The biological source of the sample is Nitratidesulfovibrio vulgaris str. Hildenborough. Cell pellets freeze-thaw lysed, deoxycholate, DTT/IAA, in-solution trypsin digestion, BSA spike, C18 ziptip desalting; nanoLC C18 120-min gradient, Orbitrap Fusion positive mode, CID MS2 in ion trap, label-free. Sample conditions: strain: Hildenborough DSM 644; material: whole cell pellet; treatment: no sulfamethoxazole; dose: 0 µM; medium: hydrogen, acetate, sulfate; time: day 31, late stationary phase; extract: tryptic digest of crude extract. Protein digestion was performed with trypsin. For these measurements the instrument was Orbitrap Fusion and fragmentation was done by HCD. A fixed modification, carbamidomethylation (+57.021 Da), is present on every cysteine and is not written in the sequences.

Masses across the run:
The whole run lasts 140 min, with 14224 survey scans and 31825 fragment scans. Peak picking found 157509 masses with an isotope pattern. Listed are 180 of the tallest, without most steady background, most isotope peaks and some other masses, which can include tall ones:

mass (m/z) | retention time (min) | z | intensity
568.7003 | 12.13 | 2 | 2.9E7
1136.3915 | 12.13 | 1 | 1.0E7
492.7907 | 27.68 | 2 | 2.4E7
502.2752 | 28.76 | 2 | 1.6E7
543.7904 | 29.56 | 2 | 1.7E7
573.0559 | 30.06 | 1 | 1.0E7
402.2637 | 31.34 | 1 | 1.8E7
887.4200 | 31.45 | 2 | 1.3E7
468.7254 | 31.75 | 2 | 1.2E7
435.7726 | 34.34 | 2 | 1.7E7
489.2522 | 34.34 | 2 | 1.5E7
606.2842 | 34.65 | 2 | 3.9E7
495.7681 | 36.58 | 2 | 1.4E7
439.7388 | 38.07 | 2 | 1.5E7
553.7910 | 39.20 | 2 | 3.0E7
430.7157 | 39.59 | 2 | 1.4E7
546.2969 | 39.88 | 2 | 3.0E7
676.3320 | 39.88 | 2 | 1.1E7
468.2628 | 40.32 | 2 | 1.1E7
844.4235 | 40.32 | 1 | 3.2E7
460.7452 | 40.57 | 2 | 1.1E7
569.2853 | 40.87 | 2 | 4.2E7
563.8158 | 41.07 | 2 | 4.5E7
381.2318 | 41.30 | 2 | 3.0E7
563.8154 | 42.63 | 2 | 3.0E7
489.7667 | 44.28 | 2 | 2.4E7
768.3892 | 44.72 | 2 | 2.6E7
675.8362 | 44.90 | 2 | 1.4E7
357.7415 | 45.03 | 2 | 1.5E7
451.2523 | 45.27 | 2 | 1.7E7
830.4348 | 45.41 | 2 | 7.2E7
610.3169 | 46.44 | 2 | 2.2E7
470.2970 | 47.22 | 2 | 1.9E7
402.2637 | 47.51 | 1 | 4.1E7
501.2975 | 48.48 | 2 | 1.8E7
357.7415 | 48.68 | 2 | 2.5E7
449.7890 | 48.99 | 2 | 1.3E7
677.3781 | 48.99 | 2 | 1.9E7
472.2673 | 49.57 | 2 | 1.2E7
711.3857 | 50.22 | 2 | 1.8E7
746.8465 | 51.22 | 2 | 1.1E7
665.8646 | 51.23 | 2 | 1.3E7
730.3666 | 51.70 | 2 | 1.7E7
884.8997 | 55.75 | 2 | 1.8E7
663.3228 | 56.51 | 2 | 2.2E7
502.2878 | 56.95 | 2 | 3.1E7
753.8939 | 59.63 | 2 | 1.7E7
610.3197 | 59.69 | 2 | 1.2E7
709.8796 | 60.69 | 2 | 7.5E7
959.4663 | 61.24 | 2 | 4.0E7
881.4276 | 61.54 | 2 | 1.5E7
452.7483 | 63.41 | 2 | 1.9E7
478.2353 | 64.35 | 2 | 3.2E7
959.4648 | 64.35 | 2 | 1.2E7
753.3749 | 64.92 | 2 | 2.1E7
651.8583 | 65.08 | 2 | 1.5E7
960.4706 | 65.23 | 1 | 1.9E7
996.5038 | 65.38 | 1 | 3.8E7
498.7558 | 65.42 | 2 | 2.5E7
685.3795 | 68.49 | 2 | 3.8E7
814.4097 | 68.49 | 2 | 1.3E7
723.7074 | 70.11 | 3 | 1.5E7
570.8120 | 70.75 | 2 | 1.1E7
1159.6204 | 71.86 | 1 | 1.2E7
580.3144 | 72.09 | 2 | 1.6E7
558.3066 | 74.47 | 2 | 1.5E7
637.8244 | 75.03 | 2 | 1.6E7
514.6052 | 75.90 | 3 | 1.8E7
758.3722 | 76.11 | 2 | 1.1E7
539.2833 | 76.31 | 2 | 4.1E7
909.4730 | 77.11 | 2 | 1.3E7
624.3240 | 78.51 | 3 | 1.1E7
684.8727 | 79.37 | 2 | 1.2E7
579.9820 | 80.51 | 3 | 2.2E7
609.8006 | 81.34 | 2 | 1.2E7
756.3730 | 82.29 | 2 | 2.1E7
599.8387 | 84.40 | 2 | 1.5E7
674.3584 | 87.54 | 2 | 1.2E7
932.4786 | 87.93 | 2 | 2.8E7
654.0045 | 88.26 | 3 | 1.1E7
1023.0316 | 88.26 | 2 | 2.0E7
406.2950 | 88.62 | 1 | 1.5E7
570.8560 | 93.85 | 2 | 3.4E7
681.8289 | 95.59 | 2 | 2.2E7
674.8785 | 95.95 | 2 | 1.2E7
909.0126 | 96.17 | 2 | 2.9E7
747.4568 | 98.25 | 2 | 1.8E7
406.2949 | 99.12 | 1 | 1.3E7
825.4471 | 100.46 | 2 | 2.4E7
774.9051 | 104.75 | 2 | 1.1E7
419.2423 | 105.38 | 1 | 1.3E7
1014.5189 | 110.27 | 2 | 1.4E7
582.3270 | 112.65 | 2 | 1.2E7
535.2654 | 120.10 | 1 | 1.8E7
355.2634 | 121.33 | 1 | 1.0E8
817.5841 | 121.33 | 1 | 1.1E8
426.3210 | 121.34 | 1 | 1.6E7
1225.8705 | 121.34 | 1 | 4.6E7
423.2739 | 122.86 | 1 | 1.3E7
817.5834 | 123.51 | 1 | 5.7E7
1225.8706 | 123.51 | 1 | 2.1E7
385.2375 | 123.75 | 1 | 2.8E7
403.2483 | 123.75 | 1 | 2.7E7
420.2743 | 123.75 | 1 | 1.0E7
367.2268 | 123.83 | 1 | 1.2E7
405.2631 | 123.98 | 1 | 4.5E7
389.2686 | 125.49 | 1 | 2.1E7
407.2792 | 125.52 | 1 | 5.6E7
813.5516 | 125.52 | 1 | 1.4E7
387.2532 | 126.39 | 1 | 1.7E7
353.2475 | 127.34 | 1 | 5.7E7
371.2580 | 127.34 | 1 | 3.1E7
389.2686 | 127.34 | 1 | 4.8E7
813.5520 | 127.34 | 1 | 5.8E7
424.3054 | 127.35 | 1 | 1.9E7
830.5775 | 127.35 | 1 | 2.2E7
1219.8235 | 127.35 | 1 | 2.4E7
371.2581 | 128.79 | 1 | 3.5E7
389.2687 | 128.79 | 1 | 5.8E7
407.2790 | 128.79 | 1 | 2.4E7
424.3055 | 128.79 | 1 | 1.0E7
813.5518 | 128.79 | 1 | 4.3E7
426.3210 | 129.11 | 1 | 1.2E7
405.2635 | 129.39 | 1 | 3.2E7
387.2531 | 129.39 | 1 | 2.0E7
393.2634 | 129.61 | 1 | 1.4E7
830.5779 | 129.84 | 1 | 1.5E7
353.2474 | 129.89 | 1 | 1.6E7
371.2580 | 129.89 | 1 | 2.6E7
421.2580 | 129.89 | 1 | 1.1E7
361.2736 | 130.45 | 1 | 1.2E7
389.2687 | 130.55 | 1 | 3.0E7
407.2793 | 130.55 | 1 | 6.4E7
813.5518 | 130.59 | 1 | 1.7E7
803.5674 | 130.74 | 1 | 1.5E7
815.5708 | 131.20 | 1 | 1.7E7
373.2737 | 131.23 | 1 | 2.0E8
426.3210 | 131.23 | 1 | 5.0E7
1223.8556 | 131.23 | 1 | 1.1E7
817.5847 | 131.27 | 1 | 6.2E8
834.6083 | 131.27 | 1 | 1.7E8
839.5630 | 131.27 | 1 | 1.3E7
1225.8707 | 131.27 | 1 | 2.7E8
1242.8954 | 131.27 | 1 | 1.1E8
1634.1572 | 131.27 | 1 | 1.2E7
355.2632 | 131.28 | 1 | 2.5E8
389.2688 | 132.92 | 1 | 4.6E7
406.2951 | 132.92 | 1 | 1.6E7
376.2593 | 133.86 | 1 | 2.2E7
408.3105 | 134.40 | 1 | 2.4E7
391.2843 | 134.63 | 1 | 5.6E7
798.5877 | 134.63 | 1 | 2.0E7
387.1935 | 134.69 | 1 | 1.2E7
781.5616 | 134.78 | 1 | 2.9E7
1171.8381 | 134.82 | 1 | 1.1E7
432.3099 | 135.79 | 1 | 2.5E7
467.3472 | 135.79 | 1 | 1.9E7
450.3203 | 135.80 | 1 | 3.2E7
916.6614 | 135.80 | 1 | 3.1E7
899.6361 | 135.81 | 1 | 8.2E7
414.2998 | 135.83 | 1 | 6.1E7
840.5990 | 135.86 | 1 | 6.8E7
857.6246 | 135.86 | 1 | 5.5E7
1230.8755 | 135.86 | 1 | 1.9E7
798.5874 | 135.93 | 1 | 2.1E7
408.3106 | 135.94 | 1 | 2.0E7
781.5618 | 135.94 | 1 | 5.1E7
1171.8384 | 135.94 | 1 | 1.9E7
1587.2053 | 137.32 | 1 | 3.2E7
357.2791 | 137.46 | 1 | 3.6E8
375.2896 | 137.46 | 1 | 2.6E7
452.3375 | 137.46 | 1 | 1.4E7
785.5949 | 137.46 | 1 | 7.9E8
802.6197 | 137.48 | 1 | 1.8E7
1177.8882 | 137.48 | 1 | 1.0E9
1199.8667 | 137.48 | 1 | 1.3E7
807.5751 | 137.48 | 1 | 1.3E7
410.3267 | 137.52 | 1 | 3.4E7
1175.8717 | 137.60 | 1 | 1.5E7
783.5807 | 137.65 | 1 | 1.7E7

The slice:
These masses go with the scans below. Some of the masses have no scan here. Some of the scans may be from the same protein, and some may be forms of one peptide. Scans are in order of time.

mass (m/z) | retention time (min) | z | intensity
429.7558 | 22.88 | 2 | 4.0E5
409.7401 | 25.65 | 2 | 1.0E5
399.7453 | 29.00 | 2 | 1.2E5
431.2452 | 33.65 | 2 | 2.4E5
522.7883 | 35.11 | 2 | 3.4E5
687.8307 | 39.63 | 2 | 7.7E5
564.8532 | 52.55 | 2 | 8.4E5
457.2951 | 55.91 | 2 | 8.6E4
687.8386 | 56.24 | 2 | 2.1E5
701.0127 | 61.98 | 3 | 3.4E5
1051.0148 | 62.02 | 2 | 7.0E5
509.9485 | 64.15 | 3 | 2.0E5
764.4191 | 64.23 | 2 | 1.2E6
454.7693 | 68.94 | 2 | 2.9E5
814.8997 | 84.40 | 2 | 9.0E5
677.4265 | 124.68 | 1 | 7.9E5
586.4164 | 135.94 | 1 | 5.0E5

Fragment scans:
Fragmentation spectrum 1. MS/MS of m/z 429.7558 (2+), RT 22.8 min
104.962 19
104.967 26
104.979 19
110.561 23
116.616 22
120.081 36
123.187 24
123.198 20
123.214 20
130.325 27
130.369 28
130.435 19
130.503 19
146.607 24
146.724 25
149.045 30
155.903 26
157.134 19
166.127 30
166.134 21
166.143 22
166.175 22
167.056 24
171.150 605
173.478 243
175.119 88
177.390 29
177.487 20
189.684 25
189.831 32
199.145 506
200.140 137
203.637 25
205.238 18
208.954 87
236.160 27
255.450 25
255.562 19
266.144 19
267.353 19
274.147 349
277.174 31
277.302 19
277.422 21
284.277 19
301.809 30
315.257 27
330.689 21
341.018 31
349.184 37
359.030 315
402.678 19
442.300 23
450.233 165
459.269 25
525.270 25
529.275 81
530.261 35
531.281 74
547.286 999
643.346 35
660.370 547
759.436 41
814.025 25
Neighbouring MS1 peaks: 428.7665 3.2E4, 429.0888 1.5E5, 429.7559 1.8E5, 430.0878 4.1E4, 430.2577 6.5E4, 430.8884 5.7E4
Ions assigned:
175.119: y1 +R
349.184: y3 +SS
450.233: y4 +T
547.286: y5 +P
274.147: y5++
660.370: y6 +L
330.689: y6++
759.436: y7 +V
199.145: b2 +VV
529.275: y5-H2O
530.261: y5-NH3
643.346: y6-NH3
171.150: a2
Match: VVLPTSSR (0.99)

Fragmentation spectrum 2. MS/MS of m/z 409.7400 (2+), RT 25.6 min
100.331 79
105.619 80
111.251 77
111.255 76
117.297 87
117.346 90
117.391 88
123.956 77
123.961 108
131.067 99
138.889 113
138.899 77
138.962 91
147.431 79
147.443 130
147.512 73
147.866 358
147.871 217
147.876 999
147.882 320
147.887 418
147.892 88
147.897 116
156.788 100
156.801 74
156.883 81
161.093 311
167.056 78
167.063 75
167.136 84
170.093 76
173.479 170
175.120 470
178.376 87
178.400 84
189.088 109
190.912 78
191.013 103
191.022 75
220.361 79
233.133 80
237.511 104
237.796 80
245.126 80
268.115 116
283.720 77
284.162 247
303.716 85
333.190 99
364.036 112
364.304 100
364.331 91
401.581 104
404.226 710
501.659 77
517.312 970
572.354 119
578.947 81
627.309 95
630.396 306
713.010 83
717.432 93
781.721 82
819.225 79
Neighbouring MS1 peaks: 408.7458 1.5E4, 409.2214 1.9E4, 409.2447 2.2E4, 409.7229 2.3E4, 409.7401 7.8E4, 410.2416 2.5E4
Ions assigned:
175.120: y1 +R
333.190: y3 +AS
404.226: y4 +A
517.312: y5 +I
630.396: y6 +I
717.432: y7 +S
189.088: b2 +TS
245.126: y2-NH3
284.162: b3-H2O
161.093: a2
Match: TSIIAASR (0.99)

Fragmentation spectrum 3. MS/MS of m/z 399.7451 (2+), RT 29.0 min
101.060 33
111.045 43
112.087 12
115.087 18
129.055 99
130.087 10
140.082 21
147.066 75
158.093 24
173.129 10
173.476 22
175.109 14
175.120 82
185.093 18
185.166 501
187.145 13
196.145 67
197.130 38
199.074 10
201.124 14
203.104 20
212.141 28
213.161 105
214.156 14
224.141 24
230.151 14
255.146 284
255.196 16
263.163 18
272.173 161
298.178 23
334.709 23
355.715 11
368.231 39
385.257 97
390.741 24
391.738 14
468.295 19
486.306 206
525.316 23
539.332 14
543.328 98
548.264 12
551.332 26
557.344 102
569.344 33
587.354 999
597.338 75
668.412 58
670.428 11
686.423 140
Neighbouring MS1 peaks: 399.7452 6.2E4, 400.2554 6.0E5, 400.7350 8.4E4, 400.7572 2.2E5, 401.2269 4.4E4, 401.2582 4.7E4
Ions assigned:
175.120: y1 +R
272.173: y2 +P
385.257: y3 +L
486.306: y4 +T
557.344: y5 +A
670.428: y6 +L
158.093: y1-NH3
255.146: y2-NH3
368.231: y3-NH3
468.295: y4-H2O
539.332: y5-H2O
224.141: b2-H2O
214.156: a2
390.741: p-H2O++
112.087: Imm-R-NH3
Match: QLATLPR (0.99)

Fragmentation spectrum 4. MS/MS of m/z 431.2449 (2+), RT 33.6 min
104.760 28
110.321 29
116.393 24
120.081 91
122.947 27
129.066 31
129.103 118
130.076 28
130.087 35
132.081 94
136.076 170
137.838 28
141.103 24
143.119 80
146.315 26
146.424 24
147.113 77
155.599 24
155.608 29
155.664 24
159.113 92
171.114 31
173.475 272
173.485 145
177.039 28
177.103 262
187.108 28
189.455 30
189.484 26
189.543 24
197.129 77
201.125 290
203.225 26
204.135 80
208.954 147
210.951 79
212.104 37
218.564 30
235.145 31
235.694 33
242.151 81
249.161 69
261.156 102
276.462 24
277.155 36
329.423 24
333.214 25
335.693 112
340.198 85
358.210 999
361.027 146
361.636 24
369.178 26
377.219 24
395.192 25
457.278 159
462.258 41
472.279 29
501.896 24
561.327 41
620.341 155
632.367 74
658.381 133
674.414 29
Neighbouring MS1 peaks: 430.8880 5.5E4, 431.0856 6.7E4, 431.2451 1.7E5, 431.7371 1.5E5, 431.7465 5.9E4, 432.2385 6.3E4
Ions assigned:
147.113: y1 +K
204.135: y2 +G
261.156: y3 +G
358.210: y4 +P
457.278: y5 +V
620.341: y6 +Y
129.066: b2 +AG
242.151: b3 +L
129.103: y1-H2O
130.087: y1-NH3
187.108: y2-NH3
340.198: y4-H2O
212.104: internal PGG
136.076: Imm-Y
Match: AGLYVPGGK (0.99)

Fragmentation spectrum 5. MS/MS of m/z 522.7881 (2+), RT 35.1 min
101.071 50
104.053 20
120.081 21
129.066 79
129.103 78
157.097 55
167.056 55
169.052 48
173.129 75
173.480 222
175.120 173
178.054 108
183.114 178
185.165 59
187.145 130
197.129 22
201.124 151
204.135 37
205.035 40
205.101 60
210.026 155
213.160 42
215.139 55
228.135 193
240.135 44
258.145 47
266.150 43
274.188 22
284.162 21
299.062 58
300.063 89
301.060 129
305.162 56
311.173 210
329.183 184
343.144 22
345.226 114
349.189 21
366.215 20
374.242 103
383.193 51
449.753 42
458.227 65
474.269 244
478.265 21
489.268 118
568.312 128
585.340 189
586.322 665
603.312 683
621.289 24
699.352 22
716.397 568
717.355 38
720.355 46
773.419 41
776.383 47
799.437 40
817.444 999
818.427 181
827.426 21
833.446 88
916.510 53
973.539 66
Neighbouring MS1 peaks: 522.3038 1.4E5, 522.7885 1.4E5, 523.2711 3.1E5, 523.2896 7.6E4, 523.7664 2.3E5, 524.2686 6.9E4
Ions assigned:
175.120: y1 +R
274.188: y2 +V
345.226: y3 +A
474.269: y4 +E
603.312: y5 +E
716.397: y6 +L
817.444: y7 +T
916.510: y8 +V
973.539: y9 +G
129.066: b2 +AG
228.135: b3 +V
329.183: b4 +T
799.437: y7-H2O
449.753: y8-H2O++
478.265: y9-H2O++
311.173: b4-H2O
101.071: a2
129.103: internal GV-CO
157.097: internal GV
173.129: internal VT-CO
183.114: internal VT-H2O
187.145: internal TL-CO
197.129: internal TL-H2O
201.124: internal VT
215.139: internal TL
240.135: internal GVT-H2O
258.145: internal GVT
Match: AGVTLEEAVR (0.99)

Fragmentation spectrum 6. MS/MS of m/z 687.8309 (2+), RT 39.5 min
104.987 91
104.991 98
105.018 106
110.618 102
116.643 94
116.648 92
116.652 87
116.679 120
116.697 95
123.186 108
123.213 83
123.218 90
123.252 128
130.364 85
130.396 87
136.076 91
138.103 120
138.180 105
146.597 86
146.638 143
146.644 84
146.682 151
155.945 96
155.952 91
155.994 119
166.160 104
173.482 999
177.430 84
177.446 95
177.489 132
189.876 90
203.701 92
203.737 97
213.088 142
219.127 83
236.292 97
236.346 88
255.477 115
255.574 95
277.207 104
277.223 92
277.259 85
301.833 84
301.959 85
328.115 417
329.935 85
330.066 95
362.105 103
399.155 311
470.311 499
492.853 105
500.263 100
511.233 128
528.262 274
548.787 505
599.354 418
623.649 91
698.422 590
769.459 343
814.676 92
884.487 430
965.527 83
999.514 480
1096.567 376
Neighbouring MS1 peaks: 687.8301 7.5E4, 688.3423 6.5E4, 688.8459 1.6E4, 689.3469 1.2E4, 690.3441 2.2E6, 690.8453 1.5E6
Ions assigned:
470.311: y4
599.354: y5 +E
698.422: y6 +V
769.459: y7 +A
884.487: y8 +D
999.514: y9 +D
500.263: y9++
1096.567: y10 +P
548.787: y10++
328.115: internal DPD
399.155: internal PDDA
136.076: Imm-Y
Match: YDPDDAVEPVVR (0.99)

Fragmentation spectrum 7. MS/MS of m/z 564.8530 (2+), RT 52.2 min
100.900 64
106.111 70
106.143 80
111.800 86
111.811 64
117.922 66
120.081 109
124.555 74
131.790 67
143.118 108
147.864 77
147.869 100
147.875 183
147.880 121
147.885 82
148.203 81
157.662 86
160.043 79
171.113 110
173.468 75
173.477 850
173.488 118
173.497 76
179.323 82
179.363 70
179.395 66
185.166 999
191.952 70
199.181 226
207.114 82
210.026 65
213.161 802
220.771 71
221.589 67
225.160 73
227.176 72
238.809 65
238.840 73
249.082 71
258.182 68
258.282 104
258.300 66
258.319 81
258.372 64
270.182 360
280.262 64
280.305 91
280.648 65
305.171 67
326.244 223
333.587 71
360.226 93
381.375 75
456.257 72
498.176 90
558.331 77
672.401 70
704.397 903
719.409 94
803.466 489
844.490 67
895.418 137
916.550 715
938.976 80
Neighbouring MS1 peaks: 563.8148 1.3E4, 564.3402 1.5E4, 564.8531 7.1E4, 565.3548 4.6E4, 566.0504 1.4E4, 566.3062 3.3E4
Ions assigned:
360.226: y4
704.397: y8
803.466: y9 +V
916.550: y10 +I
213.161: b2 +VI
326.244: b3 +I
185.166: a2
199.181: internal II-CO
227.176: internal II
270.182: internal IVG
Match: VIIVGSSLAAAK (0.90)

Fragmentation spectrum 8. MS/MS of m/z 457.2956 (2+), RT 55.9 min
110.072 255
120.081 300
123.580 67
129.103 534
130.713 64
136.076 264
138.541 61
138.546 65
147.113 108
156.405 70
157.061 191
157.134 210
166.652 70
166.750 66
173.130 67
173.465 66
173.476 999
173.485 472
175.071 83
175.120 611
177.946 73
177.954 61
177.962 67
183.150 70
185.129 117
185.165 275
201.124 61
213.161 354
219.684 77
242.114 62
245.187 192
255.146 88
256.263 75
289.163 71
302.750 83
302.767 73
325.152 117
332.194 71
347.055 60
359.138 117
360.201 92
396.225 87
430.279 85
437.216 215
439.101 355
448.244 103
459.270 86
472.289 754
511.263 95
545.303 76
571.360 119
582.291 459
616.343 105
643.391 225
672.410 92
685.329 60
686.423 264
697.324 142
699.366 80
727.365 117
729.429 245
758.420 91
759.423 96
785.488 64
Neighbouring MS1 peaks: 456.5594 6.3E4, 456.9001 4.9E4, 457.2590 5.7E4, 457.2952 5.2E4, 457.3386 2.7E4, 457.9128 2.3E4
Ions assigned:
147.113: y1 +K
332.194: y3 +AN
686.423: y7
785.488: y8 +V
129.103: y1-H2O
Match: KVAGILANK (0.90)

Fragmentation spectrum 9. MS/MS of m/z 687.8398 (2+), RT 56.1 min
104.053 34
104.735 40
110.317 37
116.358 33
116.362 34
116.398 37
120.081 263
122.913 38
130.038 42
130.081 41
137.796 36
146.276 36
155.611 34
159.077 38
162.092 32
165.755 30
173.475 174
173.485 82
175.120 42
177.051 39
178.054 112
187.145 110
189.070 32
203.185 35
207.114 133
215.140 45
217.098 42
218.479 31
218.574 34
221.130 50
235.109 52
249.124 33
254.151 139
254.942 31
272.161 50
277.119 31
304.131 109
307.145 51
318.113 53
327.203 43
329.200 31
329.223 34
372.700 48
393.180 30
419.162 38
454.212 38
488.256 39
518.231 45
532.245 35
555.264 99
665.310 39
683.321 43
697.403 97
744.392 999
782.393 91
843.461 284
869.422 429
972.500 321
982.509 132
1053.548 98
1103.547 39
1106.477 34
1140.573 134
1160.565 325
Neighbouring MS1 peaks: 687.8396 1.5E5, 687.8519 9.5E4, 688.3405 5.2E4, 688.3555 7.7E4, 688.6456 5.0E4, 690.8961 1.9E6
Ions assigned:
307.145: y2 +CK
454.212: y3 +F
555.264: y4 +T
683.321: y5 +Q
782.393: y6 +V
869.422: y7 +S
982.509: y8 +L
1053.548: y9 +A
1140.573: y10 +S
235.109: b2 +FS
393.180: b4 +SA
665.310: y5-H2O
217.098: b2-H2O
304.131: b3-H2O
488.256: b5-H2O
207.114: a2
120.081: Imm-F
Match: FSSALSVQTFCK (0.99)
Probable second peptide in the scan: LTGMEVPTELER/2 at m/z 687.85, with y1 175.120, b2 215.140, b3 272.161, b5 532.245, y6 744.392, y7 843.461, y8 972.500, y9 1103.547, y10 1160.565

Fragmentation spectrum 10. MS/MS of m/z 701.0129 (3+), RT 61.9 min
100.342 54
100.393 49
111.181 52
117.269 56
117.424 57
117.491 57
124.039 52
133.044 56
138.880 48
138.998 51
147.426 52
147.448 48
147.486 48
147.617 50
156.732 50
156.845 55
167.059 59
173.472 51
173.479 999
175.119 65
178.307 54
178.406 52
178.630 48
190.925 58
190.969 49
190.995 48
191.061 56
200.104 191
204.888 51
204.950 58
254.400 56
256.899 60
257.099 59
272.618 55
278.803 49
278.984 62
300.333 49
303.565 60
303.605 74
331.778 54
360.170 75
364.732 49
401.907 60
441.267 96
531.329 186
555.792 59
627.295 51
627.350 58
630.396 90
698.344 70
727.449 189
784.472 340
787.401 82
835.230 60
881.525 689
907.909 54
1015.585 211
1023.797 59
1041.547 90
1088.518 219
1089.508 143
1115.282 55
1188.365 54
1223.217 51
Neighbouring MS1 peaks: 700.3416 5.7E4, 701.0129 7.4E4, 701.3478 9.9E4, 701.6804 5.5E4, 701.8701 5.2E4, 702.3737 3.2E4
Ions assigned:
175.119: y1 +R
531.329: y5
630.396: y6 +V
727.449: y7 +P
784.472: y8 +G
881.525: y9 +P
441.267: y9++
1041.547: y10 +C
698.344: b7-H2O
133.044: Imm-C(cam)
Match: SATVDELAASDCPGPVGTVVR (0.90)

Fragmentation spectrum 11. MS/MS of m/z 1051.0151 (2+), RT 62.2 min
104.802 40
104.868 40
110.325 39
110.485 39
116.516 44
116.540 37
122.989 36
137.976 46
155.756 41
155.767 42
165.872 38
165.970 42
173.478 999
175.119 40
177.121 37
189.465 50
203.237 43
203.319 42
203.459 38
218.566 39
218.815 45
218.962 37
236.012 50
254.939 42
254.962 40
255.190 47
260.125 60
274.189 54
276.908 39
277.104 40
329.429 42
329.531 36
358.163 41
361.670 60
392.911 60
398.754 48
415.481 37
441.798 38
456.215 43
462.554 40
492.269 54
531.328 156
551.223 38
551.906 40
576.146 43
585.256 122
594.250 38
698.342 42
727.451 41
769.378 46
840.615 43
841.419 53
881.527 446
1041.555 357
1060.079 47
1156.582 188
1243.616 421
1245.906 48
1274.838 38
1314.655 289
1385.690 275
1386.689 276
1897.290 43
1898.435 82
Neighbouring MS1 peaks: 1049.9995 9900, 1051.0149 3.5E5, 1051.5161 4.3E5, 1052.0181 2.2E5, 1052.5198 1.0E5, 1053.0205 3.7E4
The same neutral mass as scan 10, at another charge and at about the same time. Recurring here: that scan's y1, y5, y7, y9 and y10.
Ions assigned:
175.119: y1 +R
274.189: y2 +V
531.328: y5 +GTV
727.451: y7 +PV
881.527: y9 +PG
1041.555: y10 +C
1156.582: y11 +D
1243.616: y12 +S
1314.655: y13 +A
1385.690: y14 +A
260.125: b3 +SAT
456.215: b5-H2O
585.256: b6-H2O
698.342: b7-H2O
769.378: b8-H2O
358.163: internal DEL
1386.689: y14 iso1
Match: SATVDELAASDCPGPVGTVVR (0.99)

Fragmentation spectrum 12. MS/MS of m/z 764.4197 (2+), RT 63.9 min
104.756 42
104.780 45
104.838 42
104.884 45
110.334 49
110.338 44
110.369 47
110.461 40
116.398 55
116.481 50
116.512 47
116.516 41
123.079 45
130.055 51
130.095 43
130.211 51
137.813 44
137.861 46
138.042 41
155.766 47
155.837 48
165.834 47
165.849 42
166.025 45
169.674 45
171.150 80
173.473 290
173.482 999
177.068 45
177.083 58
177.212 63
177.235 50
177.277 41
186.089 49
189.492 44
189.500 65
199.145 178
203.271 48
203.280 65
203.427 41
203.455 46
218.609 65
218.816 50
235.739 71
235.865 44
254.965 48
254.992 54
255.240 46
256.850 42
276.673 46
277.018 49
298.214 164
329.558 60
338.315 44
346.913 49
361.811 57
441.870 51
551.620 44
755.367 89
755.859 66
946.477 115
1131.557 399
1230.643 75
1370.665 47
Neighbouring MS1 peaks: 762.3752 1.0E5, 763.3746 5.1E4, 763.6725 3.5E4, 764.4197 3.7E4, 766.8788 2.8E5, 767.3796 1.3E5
Ions assigned:
946.477: y9
1131.557: y11 +GQ
1230.643: y12 +V
199.145: b2 +VV
298.214: b3 +V
171.150: a2
Match: VVVVGQGQAAMEALR (0.90)

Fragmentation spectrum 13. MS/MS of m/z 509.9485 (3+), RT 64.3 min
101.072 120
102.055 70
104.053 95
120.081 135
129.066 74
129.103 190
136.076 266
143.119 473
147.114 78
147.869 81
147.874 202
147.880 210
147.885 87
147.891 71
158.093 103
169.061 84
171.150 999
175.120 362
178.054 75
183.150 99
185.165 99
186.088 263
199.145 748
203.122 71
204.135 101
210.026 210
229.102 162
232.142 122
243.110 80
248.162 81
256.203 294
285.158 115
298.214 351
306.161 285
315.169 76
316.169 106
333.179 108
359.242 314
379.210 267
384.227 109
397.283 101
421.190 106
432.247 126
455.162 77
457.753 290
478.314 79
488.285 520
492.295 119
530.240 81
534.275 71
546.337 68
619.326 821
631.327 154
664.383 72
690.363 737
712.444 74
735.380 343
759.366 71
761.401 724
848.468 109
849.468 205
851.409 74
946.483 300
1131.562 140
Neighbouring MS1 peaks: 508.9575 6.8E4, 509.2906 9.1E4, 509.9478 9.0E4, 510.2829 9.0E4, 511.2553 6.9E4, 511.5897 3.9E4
The same neutral mass as scan 12, in a different charge state and at about the same time. Recurring here: that scan's b2, b3, y9 and y11.
Ions assigned:
175.120: y1 +R
359.242: y3 +AL
488.285: y4 +E
619.326: y5 +M
690.363: y6 +A
761.401: y7 +A
946.483: y9 +GQ
1131.562: y11 +GQ
199.145: b2 +VV
298.214: b3 +V
397.283: b4 +V
158.093: y1-NH3
171.150: a2
186.088: internal GQ
243.110: internal GQG
285.158: internal VGQ
384.227: internal VVGQ
101.072: Imm-Q
102.055: Imm-E
104.053: Imm-M
Match: VVVVGQGQAAMEALR (0.99)

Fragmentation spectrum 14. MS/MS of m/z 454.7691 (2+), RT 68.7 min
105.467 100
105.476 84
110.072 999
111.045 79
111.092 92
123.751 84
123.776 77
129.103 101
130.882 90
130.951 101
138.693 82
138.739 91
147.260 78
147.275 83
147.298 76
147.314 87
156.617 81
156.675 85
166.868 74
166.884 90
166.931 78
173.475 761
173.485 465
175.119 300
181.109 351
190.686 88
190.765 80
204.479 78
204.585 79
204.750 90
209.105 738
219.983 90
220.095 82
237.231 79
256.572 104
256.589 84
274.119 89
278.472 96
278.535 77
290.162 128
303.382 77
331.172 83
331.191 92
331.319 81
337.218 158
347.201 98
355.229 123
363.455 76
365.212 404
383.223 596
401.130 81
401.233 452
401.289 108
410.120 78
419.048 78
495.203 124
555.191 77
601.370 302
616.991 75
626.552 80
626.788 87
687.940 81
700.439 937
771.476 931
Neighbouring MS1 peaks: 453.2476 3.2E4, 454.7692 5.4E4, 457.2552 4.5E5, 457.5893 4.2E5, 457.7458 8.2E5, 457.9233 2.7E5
Ions assigned:
175.119: y1 +R
401.289: y3 +LL
601.370: y5 +AE
700.439: y6 +V
771.476: y7 +A
209.105: b2 +HA
290.162: b3-H2O
181.109: a2
110.072: Imm-H
Match: HAVAELLR (0.98)

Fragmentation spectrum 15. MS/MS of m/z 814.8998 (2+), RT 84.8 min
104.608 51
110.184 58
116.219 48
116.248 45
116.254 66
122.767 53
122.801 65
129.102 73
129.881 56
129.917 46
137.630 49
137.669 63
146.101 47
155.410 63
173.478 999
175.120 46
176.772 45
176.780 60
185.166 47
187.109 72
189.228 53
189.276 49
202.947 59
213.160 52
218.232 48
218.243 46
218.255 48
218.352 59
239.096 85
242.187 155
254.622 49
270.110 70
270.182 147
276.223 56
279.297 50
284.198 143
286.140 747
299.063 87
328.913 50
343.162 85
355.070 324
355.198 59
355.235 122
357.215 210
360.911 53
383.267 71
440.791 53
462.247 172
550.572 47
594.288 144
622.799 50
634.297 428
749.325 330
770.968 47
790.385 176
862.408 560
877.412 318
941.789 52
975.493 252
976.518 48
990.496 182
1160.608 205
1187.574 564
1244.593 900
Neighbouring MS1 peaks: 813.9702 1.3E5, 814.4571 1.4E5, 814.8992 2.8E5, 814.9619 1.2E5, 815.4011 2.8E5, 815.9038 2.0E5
Ions assigned:
175.120: y1 +R
462.247: y3 +TW
634.297: y5 +GD
749.325: y6 +D
862.408: y7 +L
975.493: y8 +I
1187.574: y10 +PD
594.288: y10++
1244.593: y11 +G
622.799: y11++
286.140: b3 +LGD
270.110: internal GPD
Match: LGDVGPDILDGDTWR (0.99)
Probable second peptide in the scan: IVAAIGLLSGTGAANSGR/2 at m/z 814.46, with b2 213.160, b3 284.198, b4 355.235, y9 790.385, y10 877.412, y11 990.496, y13 1160.608

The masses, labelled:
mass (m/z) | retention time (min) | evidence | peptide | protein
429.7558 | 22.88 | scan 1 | VVLPTSSR | Rhodanese-like domain protein (Q72CB5)
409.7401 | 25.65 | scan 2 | TSIIAASR | hisD
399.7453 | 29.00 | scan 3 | QLATLPR | hisD
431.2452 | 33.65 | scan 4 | AGLYVPGGK | hisD
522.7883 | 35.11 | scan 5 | AGVTLEEAVR | Rhodanese-like domain protein (Q72CB5)
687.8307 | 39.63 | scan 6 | YDPDDAVEPVVR | hisD
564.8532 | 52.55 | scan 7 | VIIVGSSLAAAK | Rhodanese-like domain protein (Q72CB5)
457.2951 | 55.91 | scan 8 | KVAGILANK | Rhodanese-like domain protein (Q72CB5)
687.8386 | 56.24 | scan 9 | FSSALSVQTFCK | hisD
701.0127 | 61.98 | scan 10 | SATVDELAASDCPGPVGTVVR | Rhodanese-like domain protein (Q72CB5)
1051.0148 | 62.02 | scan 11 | SATVDELAASDCPGPVGTVVR | Rhodanese-like domain protein (Q72CB5)
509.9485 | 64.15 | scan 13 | VVVVGQGQAAMEALR | Rhodanese-like domain protein (Q72CB5)
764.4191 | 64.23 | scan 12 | VVVVGQGQAAMEALR | Rhodanese-like domain protein (Q72CB5)
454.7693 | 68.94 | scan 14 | HAVAELLR | Rhodanese-like domain protein (Q72CB5)
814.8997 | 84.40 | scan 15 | LGDVGPDILDGDTWR | Rhodanese-like domain protein (Q72CB5)
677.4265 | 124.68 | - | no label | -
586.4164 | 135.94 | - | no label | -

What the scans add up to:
- Scans 1, 5, 7, 8, 10, 11, 12, 13, 14 and 15: 8 peptides of Rhodanese-like domain protein (DVU_1368, Q72CB5). These scans cover residues 4-15, 56-63, 83-90, 143-157, 171-185, 341-350 and 405-434 of its 540 residues.
- Scans 2, 3, 4, 6 and 9: 5 peptides of Histidinol dehydrogenase (hisD, P62457). These scans cover residues 25-36, 128-136, 293-299, 383-394 and 396-403 of its 436 residues.